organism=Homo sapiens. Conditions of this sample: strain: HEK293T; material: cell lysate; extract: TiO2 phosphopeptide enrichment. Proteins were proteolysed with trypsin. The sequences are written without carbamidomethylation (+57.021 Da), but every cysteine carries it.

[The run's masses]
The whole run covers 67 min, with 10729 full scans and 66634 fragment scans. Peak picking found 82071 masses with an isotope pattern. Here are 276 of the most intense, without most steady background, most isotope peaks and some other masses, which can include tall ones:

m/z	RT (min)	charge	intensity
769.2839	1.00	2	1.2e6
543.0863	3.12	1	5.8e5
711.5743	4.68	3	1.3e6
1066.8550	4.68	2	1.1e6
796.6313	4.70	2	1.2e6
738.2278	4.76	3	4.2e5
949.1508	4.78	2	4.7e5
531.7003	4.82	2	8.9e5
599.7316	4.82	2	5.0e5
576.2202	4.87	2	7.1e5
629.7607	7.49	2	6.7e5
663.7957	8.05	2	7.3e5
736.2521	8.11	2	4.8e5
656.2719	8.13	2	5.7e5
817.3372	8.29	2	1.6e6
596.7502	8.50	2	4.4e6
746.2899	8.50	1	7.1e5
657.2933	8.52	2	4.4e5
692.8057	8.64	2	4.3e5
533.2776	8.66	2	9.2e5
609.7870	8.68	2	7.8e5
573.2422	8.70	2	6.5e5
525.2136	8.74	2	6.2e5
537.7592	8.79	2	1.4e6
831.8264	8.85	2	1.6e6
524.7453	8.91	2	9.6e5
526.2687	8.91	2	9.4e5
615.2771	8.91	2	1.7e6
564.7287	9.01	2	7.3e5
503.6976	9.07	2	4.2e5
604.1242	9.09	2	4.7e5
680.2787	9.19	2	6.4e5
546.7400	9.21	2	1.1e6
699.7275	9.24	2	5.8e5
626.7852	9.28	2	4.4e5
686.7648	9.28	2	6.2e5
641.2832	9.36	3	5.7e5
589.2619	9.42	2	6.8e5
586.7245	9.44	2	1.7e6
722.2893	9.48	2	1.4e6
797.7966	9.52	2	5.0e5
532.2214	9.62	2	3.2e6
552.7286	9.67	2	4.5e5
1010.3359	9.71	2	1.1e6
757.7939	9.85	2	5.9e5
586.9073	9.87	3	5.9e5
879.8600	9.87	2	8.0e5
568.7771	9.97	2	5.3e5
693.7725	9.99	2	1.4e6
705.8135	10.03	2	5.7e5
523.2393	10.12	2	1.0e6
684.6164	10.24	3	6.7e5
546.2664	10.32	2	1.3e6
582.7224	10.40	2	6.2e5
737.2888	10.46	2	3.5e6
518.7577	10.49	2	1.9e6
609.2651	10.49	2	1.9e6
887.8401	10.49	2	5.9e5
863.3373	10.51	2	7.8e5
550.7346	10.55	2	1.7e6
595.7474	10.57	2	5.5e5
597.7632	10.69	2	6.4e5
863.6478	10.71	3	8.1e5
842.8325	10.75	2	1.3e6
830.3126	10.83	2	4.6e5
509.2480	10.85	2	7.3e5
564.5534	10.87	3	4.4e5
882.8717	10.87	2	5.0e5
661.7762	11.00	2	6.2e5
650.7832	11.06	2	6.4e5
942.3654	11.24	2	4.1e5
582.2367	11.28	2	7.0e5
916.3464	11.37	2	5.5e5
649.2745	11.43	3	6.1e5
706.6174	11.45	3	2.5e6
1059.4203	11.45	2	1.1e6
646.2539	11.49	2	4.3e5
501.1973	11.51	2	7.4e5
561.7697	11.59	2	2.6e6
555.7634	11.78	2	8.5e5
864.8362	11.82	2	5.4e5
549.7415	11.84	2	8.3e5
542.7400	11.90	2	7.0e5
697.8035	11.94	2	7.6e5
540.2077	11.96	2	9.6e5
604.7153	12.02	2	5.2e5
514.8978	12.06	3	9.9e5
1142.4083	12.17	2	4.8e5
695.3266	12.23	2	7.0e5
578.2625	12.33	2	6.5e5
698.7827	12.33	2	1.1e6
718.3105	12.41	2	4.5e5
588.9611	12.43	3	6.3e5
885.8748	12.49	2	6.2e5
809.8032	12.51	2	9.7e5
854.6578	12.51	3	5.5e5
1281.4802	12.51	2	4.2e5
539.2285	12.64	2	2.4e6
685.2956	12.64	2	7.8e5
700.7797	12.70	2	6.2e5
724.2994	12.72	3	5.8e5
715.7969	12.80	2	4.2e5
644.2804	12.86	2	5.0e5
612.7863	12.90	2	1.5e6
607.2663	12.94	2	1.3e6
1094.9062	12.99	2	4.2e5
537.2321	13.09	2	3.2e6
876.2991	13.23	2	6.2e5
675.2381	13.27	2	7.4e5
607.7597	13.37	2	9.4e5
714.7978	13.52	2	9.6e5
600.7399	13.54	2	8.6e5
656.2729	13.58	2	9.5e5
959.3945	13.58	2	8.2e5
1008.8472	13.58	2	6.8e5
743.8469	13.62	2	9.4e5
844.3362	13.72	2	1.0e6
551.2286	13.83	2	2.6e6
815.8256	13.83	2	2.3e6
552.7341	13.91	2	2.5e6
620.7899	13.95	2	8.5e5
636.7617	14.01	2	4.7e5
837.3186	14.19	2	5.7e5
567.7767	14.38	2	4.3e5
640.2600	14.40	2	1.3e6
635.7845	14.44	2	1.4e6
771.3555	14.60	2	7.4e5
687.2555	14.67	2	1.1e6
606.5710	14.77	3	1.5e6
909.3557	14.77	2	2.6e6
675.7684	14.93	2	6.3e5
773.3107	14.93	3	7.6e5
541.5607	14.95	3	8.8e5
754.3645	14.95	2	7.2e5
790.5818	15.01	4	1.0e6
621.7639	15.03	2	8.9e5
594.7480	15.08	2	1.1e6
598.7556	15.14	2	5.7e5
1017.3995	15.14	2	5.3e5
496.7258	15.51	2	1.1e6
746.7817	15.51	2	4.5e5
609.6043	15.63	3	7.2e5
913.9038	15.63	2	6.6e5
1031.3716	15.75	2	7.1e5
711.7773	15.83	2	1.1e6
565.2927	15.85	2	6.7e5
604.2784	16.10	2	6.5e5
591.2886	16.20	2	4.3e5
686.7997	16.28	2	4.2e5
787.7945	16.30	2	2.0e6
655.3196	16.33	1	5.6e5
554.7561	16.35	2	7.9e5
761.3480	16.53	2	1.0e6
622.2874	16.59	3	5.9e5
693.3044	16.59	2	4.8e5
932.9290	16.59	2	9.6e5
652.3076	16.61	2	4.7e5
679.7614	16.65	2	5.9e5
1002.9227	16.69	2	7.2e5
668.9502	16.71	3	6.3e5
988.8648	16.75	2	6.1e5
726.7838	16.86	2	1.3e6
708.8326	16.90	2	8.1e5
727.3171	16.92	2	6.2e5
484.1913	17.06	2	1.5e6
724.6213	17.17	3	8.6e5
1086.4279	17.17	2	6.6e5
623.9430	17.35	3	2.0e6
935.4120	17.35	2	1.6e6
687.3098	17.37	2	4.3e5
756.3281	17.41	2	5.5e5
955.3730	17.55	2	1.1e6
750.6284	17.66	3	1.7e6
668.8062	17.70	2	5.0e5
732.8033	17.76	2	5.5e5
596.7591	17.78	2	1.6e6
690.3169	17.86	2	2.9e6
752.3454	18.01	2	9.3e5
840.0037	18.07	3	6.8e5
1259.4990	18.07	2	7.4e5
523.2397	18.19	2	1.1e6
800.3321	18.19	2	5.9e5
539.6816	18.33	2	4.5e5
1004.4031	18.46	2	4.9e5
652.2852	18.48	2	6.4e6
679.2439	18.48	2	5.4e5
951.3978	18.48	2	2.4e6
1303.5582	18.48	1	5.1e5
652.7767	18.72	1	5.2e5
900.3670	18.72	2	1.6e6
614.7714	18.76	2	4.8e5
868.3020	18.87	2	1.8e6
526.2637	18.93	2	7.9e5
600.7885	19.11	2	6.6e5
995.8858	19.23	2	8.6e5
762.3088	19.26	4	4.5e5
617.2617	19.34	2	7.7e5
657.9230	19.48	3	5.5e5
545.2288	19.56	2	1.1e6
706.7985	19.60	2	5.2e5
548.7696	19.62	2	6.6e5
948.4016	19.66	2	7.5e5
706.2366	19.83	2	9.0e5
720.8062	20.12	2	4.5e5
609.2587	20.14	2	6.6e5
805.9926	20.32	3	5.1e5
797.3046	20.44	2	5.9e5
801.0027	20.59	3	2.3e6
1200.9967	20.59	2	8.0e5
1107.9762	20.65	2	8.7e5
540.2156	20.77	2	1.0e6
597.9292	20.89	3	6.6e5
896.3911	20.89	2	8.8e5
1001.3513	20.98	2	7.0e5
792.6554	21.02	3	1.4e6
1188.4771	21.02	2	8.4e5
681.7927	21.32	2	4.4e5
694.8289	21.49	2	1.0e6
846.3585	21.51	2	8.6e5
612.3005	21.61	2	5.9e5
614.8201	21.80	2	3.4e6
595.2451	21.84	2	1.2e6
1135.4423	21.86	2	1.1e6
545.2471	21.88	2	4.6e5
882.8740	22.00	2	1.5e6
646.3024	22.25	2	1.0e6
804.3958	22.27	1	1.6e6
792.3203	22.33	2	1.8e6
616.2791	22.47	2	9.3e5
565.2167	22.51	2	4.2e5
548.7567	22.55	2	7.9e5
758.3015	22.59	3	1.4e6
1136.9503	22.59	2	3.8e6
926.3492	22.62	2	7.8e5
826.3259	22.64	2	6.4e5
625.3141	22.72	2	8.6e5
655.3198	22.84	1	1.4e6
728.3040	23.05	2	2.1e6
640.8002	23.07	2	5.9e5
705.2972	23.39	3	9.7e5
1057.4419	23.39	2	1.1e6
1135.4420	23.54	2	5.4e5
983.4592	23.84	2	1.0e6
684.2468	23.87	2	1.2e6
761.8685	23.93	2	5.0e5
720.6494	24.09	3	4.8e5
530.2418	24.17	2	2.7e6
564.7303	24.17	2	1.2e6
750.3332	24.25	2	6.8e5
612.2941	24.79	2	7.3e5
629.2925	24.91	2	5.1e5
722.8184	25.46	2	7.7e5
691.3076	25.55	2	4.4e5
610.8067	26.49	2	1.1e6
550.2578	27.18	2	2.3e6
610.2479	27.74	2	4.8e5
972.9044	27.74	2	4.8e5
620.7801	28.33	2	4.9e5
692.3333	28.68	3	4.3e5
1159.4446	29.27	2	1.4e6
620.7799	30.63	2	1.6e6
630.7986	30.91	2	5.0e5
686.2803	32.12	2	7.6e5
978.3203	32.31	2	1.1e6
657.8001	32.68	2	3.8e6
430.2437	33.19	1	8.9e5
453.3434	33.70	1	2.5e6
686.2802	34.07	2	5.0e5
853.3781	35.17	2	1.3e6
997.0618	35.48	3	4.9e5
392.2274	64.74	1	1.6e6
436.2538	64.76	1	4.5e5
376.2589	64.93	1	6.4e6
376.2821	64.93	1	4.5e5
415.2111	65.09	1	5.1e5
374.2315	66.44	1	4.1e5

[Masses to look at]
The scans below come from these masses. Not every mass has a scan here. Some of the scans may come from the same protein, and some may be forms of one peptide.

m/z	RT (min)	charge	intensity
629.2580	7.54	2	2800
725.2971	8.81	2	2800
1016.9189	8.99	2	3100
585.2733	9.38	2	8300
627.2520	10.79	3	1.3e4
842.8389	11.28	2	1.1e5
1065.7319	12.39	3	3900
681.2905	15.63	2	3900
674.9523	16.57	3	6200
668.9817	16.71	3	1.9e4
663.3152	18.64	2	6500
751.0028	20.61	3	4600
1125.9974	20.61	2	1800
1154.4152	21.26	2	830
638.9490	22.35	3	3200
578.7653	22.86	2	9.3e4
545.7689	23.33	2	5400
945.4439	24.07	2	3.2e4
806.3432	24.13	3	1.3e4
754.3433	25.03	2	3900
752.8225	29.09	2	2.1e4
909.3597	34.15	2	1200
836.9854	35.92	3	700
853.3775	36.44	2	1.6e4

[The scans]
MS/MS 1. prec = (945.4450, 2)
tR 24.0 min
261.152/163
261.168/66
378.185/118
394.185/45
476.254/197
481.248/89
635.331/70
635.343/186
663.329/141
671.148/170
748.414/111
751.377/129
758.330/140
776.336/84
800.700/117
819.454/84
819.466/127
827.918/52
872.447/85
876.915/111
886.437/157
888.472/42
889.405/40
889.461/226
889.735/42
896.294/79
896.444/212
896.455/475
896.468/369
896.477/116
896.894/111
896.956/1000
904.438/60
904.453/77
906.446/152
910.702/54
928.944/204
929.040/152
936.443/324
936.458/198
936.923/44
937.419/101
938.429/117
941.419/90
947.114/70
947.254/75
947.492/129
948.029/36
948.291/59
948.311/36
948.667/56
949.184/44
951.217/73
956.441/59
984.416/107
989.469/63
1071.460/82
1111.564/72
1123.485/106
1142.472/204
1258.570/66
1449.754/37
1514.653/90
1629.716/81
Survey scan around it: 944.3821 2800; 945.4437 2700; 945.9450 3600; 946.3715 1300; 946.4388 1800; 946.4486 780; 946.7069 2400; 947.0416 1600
Proposed peptides:
#1 HQQQLLASPGS(ph)STVDNK | 45%
#2 HQQQLLAS(ph)PGSSTVDNK | 45%
#3 HQQQLLASPGSS(ph)TVDNK | 5%
Peak annotations, assuming the first: 261.152 y2+ | 394.185 b3+ | 635.331 b5+ | 663.329 y6+ | 748.414 b6+ | 819.454 b7+ | 827.918 y16-H3PO4++ | 876.915 y16++ | 886.437 y9-H3PO4+ | 888.472 b8-H2O+ | 889.461 b8-NH3+ | 896.455 parent-H3PO4++ | 936.443 parent-H2O++ | 936.923 parent-NH3++ | 984.416 y9+ | 1142.472 y11+ | 1629.716 b15+

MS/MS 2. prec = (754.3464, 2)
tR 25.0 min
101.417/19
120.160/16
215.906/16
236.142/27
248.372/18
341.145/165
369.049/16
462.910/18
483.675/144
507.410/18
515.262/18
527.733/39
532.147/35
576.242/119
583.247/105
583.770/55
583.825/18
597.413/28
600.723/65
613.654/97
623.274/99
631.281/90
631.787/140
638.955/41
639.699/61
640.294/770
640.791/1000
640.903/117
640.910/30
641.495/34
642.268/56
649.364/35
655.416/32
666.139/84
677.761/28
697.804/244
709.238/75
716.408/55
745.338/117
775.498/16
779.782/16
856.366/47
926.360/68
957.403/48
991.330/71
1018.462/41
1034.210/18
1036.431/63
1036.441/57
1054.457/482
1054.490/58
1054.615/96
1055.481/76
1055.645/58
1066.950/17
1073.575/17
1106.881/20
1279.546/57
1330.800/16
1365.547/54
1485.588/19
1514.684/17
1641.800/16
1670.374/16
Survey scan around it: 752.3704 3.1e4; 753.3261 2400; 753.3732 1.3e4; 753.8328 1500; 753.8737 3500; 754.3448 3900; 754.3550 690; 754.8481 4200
Proposed peptides:
#1 IDPQPTSLEHY(ph)K | 90%
Peak annotations: 341.145 internal DPQ | 527.733 y8++ | 583.247 y9-NH3++ | 631.281 y10-H2O++ | 631.787 y10-NH3++ | 640.294 y10++ | 640.791 y10++ M+1 | 697.804 y11++ | 745.338 parent-H2O++ | 856.366 y6+ | 957.403 y7+ | 1036.441 y8-H2O+ | 1054.457 y8+ | 1279.546 y10+

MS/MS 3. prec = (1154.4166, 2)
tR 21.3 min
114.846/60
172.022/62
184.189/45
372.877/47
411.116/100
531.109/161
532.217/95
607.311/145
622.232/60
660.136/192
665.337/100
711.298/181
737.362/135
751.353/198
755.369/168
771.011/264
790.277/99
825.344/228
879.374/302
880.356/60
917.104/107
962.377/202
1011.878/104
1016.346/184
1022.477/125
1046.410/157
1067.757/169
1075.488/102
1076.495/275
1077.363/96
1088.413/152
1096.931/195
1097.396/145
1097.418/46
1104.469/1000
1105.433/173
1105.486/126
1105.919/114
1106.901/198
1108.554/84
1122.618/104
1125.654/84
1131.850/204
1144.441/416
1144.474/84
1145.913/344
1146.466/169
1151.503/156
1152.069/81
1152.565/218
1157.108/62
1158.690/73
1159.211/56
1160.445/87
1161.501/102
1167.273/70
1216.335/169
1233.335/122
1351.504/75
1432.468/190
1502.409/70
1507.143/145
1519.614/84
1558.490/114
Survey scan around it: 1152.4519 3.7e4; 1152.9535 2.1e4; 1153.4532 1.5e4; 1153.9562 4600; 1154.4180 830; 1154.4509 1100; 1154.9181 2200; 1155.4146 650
Proposed peptides:
#1 FEEESKEPVADEEEEDS(ph)DD | 65%
#2 other | 35%
Peak annotations: 622.232 b5+ | 660.136 y5+ | 879.374 b7+ | 880.356 b15-H2O++ | 1016.346 y17++ | 1075.488 b9+ | 1105.433 parent-H3PO4++ | 1145.913 parent-NH3++ | 1233.335 y10+ | 1519.614 b13+ | 1558.490 y13+

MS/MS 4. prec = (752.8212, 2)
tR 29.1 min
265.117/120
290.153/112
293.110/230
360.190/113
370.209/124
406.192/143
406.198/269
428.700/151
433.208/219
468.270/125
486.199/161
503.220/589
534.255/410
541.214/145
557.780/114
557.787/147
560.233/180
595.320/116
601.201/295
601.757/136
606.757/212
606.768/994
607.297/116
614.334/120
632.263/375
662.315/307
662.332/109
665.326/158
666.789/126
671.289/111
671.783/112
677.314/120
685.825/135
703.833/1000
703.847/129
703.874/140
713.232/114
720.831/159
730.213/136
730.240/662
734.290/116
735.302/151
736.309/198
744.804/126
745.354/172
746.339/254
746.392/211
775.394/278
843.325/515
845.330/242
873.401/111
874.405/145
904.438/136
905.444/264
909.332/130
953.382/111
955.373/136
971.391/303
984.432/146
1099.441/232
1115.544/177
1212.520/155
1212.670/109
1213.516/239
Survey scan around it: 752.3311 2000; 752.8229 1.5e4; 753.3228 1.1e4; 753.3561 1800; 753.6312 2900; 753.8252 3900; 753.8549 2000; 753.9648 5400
Proposed peptides:
#1 YELQQLEGSS(ph)DR | 55%
#2 YELQQLEGS(ph)SDR | 45%
Peak annotations, assuming the first: 265.117 a2+ | 293.110 b2+ | 370.209 internal LQQ | 406.198 b3+ | 486.199 y8++ | 503.220 y5-H3PO4+ | 534.255 b4+ | 541.214 y9-H2O++ | 557.780 y10-H3PO4++ | 601.201 y5+ | 606.768 y10++ | 632.263 y6-H3PO4+ | 662.315 b5+ | 671.289 y11++ | 703.833 parent-H3PO4++ | 730.240 y6+ | 745.354 y7-H3PO4+ | 775.394 b6+ | 843.325 y7+ | 873.401 y8-H3PO4+ | 904.438 b7+ | 953.382 y8-H2O+ | 971.391 y8+ | 1099.441 y9+ | 1212.520 y10+

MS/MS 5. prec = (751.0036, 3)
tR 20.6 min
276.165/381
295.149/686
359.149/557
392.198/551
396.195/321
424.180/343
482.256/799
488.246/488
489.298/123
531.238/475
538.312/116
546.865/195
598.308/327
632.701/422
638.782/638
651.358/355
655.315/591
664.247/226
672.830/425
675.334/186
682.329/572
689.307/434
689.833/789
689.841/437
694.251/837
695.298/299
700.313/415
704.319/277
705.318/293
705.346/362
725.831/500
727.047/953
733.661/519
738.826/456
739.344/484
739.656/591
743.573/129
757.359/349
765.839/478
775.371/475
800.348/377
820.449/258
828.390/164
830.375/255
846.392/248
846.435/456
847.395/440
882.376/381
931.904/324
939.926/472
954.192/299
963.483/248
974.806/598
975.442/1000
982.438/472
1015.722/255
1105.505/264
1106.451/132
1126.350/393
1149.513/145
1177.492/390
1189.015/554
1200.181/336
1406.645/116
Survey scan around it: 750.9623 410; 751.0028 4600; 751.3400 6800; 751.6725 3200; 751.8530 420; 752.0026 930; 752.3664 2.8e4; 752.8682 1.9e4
Proposed peptides:
#1 QDKPLS(ph)PAGSSQEAADTPDTR | 85%
#2 other | 15%
Peak annotations: 276.165 y2+ | 295.149 y5++ | 482.256 b10-H3PO4++ | 488.246 y4+ | 531.238 b10++ | 638.782 b12++ | 651.358 b6-H3PO4+ | 689.833 b14-H3PO4++ | 704.319 y6+ | 738.826 b14++ | 757.359 y7-H2O+ | 765.839 b15-NH3++ | 775.371 y7+ | 828.390 y8-H2O+ | 846.392 b7+ | 882.376 b17++ | 931.904 y18-NH3++ | 963.483 b10-H3PO4+ | 975.442 y9+

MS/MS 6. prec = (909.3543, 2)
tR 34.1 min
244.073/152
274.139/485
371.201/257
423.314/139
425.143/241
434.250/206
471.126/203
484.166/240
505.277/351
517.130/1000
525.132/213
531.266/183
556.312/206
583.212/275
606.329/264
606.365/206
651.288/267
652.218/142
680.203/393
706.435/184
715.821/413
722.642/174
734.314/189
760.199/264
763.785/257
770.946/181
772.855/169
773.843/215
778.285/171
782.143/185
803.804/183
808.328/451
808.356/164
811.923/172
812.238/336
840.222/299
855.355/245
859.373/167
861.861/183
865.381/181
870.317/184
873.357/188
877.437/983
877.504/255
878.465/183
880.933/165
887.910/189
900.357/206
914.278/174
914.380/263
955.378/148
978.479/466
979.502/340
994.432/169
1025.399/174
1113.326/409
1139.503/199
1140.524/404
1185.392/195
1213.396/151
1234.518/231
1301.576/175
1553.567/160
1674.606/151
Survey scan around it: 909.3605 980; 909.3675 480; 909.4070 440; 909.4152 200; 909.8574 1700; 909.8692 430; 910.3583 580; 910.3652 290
Proposed peptides:
#1 SDAY(ph)YCTGDVTAWTK | 90%
Peak annotations: 505.277 y4+ | 517.130 b4+ | 606.329 y5+ | 651.288 y11++ | 680.203 b5+ | 808.328 y13++ | 840.222 b6+ | 877.437 y8+ | 900.357 parent-H2O++ | 978.479 y9+ | 1113.326 b9+ | 1301.576 y11+

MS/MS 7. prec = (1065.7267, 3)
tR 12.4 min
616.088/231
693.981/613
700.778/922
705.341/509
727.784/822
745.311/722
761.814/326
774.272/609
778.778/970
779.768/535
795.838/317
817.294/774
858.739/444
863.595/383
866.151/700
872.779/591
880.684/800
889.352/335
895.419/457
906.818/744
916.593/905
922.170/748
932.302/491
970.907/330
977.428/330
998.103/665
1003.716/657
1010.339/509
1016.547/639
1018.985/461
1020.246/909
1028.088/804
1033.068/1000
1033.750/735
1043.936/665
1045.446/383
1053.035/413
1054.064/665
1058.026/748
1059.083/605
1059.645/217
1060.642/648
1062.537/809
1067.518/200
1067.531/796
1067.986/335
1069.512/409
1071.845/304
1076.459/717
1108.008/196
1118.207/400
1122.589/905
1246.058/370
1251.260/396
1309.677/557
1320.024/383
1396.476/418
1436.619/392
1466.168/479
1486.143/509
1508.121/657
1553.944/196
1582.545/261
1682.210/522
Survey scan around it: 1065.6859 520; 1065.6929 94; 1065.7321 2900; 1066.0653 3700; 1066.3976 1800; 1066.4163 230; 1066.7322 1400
Proposed peptides: no peptide assigned

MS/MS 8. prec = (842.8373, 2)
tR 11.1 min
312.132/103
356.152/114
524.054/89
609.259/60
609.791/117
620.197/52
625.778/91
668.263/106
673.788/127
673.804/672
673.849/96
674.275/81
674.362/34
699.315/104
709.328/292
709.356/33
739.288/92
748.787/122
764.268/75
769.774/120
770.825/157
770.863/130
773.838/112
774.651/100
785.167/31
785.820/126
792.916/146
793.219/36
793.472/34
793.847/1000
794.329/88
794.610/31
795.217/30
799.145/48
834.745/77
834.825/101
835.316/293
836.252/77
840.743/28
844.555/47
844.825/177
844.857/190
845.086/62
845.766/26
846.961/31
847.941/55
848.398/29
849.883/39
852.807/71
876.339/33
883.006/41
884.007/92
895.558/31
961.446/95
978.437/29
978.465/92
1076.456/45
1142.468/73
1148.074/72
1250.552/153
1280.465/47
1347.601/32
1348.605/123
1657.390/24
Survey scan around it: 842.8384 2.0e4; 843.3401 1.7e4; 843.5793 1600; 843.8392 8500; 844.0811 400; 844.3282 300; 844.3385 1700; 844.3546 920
Proposed peptides:
#1 GNS(ph)PPSSGEACREEK | 90%
Peak annotations: 609.259 b7-H3PO4+ | 620.197 b6+ | 673.804 y12++ | 748.787 y13-NH3++ | 764.268 b8+ | 769.774 b14++ | 793.847 parent-H3PO4++ | 978.437 y8+ | 1280.465 b12+

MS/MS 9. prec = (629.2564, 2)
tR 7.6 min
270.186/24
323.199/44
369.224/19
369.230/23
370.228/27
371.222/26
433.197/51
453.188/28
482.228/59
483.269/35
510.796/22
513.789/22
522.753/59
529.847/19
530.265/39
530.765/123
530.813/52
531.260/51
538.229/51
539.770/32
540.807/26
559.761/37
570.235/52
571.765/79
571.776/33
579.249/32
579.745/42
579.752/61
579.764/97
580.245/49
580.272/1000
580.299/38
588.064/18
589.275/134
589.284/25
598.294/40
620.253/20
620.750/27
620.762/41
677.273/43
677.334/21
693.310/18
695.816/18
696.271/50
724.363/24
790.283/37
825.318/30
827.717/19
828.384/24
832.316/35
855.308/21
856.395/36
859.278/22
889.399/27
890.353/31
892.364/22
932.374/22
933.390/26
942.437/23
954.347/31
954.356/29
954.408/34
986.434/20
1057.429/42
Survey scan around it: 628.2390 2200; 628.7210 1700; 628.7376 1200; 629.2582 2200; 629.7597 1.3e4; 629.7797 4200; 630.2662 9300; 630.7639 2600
Proposed peptides:
#1 LRSGS(ph)DEEER | 50%
#2 LRS(ph)GSDEEER | 35%
Peak annotations, assuming the first: 483.269 b5-H3PO4+ | 580.272 parent-H3PO4++ | 598.294 b6-H3PO4+ | 620.253 parent-H2O++ | 620.750 parent-NH3++ | 677.273 y5+ | 696.271 b6+ | 825.318 b7+ | 890.353 y8-H3PO4+ | 954.356 b8+

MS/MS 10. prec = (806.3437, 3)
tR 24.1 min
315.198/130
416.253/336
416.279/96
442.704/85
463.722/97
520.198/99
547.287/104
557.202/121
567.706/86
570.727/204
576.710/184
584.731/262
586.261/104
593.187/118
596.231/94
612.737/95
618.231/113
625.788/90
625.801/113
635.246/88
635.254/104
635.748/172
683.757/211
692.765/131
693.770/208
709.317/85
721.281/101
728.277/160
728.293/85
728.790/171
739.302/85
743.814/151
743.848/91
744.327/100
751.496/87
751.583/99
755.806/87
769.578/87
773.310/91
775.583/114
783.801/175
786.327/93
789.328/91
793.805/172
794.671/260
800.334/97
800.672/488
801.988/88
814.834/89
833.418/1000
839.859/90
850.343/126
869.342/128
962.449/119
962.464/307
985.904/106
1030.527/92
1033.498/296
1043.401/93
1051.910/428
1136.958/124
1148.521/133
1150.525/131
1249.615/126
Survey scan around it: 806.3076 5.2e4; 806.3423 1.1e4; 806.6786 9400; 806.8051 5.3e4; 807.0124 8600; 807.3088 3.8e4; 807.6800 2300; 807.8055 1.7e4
Proposed peptides:
#1 RAS(ph)WASENGETDAEGTQMTPAK | 80%
#2 RASWAS(ph)ENGETDAEGTQMTPAK | 20%
Peak annotations, assuming the first: 315.198 y3+ | 416.253 y4+ | 442.704 b8-H3PO4++ | 520.198 b9++ | 547.287 y5+ | 584.731 b10++ | 586.261 b11-H3PO4++ | 635.246 b11++ | 683.757 b12-H2O++ | 692.765 b12++ | 709.317 y14-H2O++ | 721.281 b6-H2O+ | 728.277 b13++ | 739.302 b6+ | 743.814 b14-H3PO4++ | 783.801 b14-H2O++ | 800.334 parent-H2O+++ | 800.672 parent-NH3+++ | 833.418 y8+ | 839.859 y16++ | 962.464 y9+ | 1033.498 y10+ | 1043.401 b19-NH3++ | 1051.910 b19++ | 1148.521 y11+

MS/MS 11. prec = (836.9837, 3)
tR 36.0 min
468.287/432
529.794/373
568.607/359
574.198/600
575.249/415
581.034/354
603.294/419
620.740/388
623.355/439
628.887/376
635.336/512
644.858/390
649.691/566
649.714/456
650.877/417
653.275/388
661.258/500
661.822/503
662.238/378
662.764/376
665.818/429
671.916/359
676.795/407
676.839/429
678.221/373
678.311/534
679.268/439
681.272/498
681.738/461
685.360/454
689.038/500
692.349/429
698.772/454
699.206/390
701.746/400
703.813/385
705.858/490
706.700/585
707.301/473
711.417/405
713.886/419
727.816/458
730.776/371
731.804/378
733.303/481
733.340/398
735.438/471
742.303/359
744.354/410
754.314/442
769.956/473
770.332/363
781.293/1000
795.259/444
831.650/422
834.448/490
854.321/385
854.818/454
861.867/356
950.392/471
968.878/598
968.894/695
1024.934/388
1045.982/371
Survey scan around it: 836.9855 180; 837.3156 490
Proposed peptides:
#1 DDDDIDLFGSDDEEES(ph)EEAKR | 75%
#2 DDDDIDLFGS(ph)DDEEESEEAKR | 10%
Peak annotations, assuming the first: 574.198 b5+ | 731.804 y13-H3PO4++ | 854.321 y14++ | 854.818 y14++ M+1 | 861.867 y15-H3PO4++ | 1024.934 y17++

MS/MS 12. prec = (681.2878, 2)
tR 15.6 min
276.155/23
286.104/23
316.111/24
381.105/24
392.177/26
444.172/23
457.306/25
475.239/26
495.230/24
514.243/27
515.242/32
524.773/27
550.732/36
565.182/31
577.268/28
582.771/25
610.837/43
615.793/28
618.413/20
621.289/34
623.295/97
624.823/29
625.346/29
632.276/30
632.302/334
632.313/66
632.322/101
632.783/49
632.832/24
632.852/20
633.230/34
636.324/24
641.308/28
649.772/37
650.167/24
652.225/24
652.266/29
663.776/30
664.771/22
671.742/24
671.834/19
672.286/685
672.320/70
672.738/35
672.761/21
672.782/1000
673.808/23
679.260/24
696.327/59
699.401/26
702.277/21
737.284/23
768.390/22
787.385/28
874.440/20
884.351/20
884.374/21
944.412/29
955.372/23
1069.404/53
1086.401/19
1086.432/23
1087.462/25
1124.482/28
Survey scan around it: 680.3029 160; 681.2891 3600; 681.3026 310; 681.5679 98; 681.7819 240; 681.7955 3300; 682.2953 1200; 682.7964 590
Proposed peptides:
#1 QRT(ph)AEAFSDEK | 85%
#2 other | 15%
Peak annotations: 276.155 y2+ | 632.302 parent-H3PO4++ | 672.286 parent-H2O++ | 672.782 parent-NH3++ | 696.327 y6+ | 737.284 b6+ | 884.374 b7+ | 1069.404 b9-NH3+ | 1086.432 b9+

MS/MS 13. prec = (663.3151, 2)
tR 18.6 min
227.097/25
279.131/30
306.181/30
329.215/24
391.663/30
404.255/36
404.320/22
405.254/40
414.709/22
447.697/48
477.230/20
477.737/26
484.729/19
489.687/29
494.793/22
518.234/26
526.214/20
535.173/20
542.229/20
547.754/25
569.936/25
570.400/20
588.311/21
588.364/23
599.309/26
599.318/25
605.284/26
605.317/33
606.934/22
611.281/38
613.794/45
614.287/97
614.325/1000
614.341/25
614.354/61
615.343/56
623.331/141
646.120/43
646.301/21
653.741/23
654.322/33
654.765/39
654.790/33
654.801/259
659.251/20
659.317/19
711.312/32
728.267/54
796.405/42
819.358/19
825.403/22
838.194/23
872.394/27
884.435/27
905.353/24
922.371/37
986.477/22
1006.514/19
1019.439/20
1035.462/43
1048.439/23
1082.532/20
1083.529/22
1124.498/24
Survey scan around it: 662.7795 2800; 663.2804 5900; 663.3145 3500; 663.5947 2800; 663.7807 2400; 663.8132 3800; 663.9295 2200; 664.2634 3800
Proposed peptides:
#1 NNS(ph)RGEAIISGK | 90%
Peak annotations: 404.255 y4+ | 518.234 b9++ | 535.173 b4-NH3+ | 588.364 y6+ | 614.325 parent-H3PO4++ | 654.801 parent-NH3++ | 711.312 b7-H3PO4+ | 905.353 b8-NH3+ | 922.371 b8+ | 1035.462 b9+

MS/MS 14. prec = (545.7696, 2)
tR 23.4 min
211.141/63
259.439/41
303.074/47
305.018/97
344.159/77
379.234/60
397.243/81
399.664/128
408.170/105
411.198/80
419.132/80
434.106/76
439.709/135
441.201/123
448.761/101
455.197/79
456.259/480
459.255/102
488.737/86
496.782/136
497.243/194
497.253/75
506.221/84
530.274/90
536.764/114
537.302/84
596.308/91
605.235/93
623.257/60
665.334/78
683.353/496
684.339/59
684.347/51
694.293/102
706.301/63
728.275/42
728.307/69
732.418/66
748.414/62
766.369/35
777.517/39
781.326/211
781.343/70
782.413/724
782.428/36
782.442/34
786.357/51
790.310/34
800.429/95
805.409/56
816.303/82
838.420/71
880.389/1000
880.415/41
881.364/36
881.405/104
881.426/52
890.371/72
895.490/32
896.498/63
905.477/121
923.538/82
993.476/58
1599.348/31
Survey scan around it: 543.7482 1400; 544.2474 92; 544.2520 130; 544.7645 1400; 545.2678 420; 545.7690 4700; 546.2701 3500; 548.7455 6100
Proposed peptides:
#1 PIVSAS(ph)PPSR | 99%
Peak annotations: 211.141 b2+ | 379.234 b4-H2O+ | 397.243 b4+ | 456.259 y4+ | 496.782 parent-H3PO4++ | 497.243 y9++ | 536.764 parent-H2O++ | 537.302 b6-H3PO4+ | 596.308 y6-H3PO4+ | 623.257 y5+ | 683.353 y7-H3PO4+ | 694.293 y6+ | 781.326 y7+ | 782.413 y8-H3PO4+ | 880.389 y8+ | 895.490 y9-H3PO4+ | 993.476 y9+

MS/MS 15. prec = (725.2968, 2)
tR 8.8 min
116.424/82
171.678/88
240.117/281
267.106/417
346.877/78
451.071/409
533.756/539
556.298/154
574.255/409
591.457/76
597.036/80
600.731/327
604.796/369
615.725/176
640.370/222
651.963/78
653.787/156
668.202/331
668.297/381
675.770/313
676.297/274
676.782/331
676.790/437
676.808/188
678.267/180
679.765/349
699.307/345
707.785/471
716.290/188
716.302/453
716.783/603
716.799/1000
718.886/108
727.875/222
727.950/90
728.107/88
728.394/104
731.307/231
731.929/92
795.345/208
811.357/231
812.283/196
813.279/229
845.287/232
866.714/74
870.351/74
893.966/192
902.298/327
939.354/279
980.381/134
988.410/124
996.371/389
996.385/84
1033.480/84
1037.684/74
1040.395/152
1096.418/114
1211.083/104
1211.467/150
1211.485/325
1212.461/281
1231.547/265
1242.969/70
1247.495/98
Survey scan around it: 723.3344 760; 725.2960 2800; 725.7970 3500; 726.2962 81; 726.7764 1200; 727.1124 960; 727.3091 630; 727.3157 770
Proposed peptides:
#1 THSQGGYGSQGY(ph)K | 85%
#2 other | 15%
Peak annotations: 676.297 parent-H3PO4++ | 716.290 parent-H2O++ | 716.783 parent-NH3++ | 731.307 b7+ | 939.354 y8+ | 996.385 y9+ | 1211.467 y11+

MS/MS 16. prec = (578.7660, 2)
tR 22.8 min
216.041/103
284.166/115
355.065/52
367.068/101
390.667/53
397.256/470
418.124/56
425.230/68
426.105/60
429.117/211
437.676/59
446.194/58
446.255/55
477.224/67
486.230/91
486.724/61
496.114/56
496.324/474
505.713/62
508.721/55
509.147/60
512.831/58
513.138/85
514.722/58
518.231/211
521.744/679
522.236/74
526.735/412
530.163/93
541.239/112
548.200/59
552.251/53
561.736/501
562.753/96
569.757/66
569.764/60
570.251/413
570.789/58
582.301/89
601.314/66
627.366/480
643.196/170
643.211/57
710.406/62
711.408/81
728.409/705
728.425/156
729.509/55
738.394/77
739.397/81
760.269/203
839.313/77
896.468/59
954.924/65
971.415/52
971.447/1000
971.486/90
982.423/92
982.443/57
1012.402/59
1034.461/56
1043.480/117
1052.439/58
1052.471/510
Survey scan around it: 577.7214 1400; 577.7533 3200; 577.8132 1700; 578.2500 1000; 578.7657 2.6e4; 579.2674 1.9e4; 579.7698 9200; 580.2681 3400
Proposed peptides:
#1 NAY(ph)TMVLHK | 99%
Peak annotations: 216.041 imm Y(ph) | 284.166 y2+ | 397.256 y3+ | 429.117 b3+ | 477.224 y7-H2O++ | 486.230 y7++ | 496.324 y4+ | 505.713 b8++ | 513.138 b4-NH3+ | 521.744 y8++ | 530.163 b4+ | 569.757 parent-H2O++ | 570.251 parent-NH3++ | 627.366 y5+ | 643.196 b5-H2O+ | 710.406 y6-H2O+ | 728.409 y6+ | 760.269 b6+ | 971.447 y7+

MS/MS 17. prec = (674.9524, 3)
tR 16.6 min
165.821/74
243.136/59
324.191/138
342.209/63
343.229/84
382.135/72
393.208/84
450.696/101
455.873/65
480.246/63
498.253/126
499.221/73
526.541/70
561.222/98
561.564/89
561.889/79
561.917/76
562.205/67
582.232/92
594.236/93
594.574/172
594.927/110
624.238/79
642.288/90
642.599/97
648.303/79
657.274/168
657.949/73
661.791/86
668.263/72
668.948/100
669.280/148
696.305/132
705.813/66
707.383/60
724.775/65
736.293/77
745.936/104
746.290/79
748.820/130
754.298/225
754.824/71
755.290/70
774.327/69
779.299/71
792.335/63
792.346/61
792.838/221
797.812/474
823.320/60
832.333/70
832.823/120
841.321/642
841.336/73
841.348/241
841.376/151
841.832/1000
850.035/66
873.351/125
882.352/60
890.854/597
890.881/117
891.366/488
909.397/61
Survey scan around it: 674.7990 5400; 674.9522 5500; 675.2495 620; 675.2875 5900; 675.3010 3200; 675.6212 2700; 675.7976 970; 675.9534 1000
Proposed peptides:
#1 ELVSSSSSGSDSDS(ph)EVDKK | 20%
#2 ELVSSSS(ph)SGSDSDSEVDKK | 20%
#3 ELVSSSSS(ph)GSDSDSEVDKK | 15%
#4 ELVSSSSSGSDS(ph)DSEVDKK | 15%
#5 other | 30%
Peak annotations, assuming the first: 243.136 b2+ | 324.191 b3-H2O+ | 342.209 b3+ | 450.696 y7++ | 498.253 b5-H2O+ | 561.222 y16+++ | 642.288 parent-H3PO4+++ | 661.791 y13-H3PO4++ | 668.948 parent-H2O+++ | 669.280 parent-NH3+++ | 748.820 y15-H3PO4++ | 754.298 y14++ | 792.335 y16-H3PO4++ | 797.812 y15++ | 832.333 y16-H2O++ | 832.823 y16-NH3++ | 841.321 y16++ | 882.352 y7-H2O+ | 890.854 y17++

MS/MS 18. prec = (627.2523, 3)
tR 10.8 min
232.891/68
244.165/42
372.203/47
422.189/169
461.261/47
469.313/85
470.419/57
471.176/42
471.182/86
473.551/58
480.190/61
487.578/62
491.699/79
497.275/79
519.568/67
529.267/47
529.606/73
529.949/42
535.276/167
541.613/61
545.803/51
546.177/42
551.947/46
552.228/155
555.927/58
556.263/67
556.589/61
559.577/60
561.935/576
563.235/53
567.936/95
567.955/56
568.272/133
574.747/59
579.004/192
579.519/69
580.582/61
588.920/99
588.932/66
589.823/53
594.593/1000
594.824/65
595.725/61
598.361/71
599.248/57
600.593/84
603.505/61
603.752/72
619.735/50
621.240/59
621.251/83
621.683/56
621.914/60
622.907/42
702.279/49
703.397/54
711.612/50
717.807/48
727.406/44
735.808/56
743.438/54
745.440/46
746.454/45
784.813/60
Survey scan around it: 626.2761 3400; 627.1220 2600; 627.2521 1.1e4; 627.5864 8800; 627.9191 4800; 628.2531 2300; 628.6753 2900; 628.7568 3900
Proposed peptides: unassigned

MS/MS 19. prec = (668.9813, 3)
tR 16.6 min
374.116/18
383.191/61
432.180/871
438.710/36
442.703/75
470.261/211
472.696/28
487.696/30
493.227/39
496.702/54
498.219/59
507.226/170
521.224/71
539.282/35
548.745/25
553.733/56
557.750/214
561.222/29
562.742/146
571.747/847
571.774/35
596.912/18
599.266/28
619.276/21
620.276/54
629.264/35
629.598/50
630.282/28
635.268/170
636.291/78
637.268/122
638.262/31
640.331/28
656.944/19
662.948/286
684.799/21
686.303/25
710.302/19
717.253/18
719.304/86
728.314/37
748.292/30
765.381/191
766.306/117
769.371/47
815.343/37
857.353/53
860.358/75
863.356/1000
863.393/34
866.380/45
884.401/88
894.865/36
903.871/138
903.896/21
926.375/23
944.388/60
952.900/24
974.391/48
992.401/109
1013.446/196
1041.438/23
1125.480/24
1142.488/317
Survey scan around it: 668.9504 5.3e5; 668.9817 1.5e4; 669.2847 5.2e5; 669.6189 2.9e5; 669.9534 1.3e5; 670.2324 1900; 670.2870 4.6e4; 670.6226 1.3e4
Proposed peptides: no confident match

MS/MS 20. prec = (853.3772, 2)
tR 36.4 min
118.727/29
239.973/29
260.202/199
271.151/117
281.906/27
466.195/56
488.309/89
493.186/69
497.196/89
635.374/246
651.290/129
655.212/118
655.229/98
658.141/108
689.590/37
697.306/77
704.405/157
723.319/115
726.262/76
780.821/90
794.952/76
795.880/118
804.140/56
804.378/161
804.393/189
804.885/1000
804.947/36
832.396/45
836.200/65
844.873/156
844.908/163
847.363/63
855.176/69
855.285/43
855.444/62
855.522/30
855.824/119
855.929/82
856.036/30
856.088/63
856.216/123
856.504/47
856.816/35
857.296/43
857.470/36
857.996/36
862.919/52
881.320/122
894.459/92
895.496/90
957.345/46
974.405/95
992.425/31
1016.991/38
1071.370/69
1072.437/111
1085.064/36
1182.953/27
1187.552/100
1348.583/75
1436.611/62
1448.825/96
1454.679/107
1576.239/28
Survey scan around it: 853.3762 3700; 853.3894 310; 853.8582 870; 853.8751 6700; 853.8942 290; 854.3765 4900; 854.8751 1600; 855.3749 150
Proposed peptides:
#1 RNS(ph)SEASSGDFLDLK | 80%
#2 RNSSEAS(ph)SGDFLDLK | 5%
#3 other | 15%
Peak annotations, assuming the first: 260.202 y2+ | 271.151 b2+ | 488.309 y4+ | 635.374 y5+ | 804.393 parent-H3PO4++ | 844.873 parent-NH3++ | 881.320 b8-H2O+ | 894.459 y8+ | 1071.370 b10+ | 1348.583 b13-H3PO4+

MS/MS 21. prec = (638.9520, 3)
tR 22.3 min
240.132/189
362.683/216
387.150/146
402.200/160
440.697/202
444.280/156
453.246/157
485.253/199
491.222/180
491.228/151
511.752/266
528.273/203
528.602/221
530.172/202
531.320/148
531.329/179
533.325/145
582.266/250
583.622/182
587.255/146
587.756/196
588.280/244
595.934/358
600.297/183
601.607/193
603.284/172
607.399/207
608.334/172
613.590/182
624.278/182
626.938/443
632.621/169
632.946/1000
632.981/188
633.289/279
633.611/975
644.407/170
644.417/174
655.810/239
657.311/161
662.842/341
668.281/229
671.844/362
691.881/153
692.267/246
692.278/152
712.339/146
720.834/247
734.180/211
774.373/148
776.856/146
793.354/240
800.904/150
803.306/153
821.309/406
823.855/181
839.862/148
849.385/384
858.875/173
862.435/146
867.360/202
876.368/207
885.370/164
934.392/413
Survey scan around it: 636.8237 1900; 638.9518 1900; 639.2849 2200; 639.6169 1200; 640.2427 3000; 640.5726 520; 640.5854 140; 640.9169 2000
Proposed peptides:
#1 EAEHLYHTLESSY(ph)QK | 98%
Peak annotations: 440.697 b7++ | 491.228 b8++ | 595.934 y14+++ | 603.284 b10-H2O++ | 632.946 parent-H2O+++ | 655.810 b11++ | 668.281 y10++ | 692.267 y5+ | 793.354 y12++ | 803.306 y6-H2O+ | 821.309 y6+ | 876.368 b14-NH3++ | 934.392 y7+

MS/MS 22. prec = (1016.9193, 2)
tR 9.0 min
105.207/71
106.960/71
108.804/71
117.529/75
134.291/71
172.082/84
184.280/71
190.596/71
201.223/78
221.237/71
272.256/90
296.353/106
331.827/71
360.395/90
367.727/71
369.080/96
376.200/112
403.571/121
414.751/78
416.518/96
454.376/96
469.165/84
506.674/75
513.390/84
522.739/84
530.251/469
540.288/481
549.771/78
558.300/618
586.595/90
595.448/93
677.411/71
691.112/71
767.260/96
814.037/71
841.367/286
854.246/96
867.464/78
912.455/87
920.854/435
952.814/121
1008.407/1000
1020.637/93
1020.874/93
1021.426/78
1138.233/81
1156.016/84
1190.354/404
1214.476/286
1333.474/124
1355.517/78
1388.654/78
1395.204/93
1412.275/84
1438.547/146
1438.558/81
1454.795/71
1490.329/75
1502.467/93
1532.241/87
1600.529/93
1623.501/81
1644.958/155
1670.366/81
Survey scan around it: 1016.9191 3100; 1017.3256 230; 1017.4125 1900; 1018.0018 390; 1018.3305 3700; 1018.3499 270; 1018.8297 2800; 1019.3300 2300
Proposed peptides:
#1 RAQTTNS(ph)NSSSSSDVSTHS | 30%
#2 RAQTTNSNS(ph)SSSSDVSTHS | 10%
#3 RAQTT(ph)NSNSSSSSDVSTHS | 5%
#4 other | 55%
Peak annotations, assuming the first: 369.080 internal S(ph)NS | 530.251 y5+ | 540.288 b5-H2O+ | 558.300 b5+ | 1008.407 parent-NH3++ | 1214.476 b11+

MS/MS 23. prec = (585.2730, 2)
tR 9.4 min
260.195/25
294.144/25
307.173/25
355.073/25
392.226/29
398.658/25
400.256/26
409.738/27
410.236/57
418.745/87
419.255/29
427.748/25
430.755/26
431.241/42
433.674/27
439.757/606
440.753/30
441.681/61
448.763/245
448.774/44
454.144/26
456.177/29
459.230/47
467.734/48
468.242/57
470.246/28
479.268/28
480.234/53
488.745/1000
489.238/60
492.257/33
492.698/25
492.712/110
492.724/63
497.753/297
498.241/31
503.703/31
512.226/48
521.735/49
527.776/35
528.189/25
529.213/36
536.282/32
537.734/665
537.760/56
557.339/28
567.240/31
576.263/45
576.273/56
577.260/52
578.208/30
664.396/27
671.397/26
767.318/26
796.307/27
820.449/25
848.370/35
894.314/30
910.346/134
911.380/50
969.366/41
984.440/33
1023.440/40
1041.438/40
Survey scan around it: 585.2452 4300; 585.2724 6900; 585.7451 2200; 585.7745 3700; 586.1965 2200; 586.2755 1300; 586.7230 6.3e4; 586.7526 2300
Proposed peptides:
#1 KGHEY(ph)TNIK | 90%
Peak annotations: 260.195 y2+ | 398.658 b6++ | 492.712 y7++ | 503.703 b8-NH3++ | 512.226 b8++ | 536.282 parent-H3PO4++ | 576.263 parent-H2O++ | 796.307 b6+ | 910.346 b7+ | 1023.440 b8+ | 1041.438 y8+

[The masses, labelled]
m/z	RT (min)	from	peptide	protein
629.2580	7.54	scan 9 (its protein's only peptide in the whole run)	LRSGS(ph)DEEER (site uncertain)	ZFYVE28 (rests on one peptide)
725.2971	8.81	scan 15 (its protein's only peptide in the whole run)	THSQGGYGSQGY(ph)K	FARSA (rests on one peptide)
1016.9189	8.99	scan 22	RAQTTNS(ph)NSSSSSDVSTHS (only a guess)	CLASP1, if the peptide is right
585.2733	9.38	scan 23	KGHEY(ph)TNIK	PTPN11
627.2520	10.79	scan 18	unknown	-
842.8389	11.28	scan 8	GNS(ph)PPSSGEACREEK	NAA10
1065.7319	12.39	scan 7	unknown	-
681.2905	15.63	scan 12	QRT(ph)AEAFSDEK	TRMT5
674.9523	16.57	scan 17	ELVSSSSSGSDSDS(ph)EVDKK (only a guess)	SUB1, if the peptide is right
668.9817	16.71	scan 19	unknown	-
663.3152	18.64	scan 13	NNS(ph)RGEAIISGK	TASOR
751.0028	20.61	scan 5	QDKPLS(ph)PAGSSQEAADTPDTR	YJU2B
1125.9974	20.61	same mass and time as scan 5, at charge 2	QDKPLS(ph)PAGSSQEAADTPDTR	YJU2B
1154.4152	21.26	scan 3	FEEESKEPVADEEEEDS(ph)DD (uncertain)	CLNS1A, if the peptide is right
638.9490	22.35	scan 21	EAEHLYHTLESSY(ph)QK	CLASP1
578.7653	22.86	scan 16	NAY(ph)TMVLHK	CUL3
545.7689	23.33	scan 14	PIVSAS(ph)PPSR	RBM33
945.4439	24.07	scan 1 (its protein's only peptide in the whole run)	HQQQLLASPGS(ph)STVDNK (site uncertain)	XPO4 (rests on one peptide)
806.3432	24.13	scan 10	RAS(ph)WASENGETDAEGTQMTPAK (site uncertain)	GTF3C1
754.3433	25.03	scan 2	IDPQPTSLEHY(ph)K	ZFHX4
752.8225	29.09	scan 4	YELQQLEGSS(ph)DR (site uncertain)	RAD50
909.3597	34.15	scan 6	SDAY(ph)YCTGDVTAWTK	PARP1
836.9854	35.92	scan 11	DDDDIDLFGSDDEEES(ph)EEAKR (site uncertain)	EEF1B2
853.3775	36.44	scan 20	RNS(ph)SEASSGDFLDLK (site uncertain)	JPT1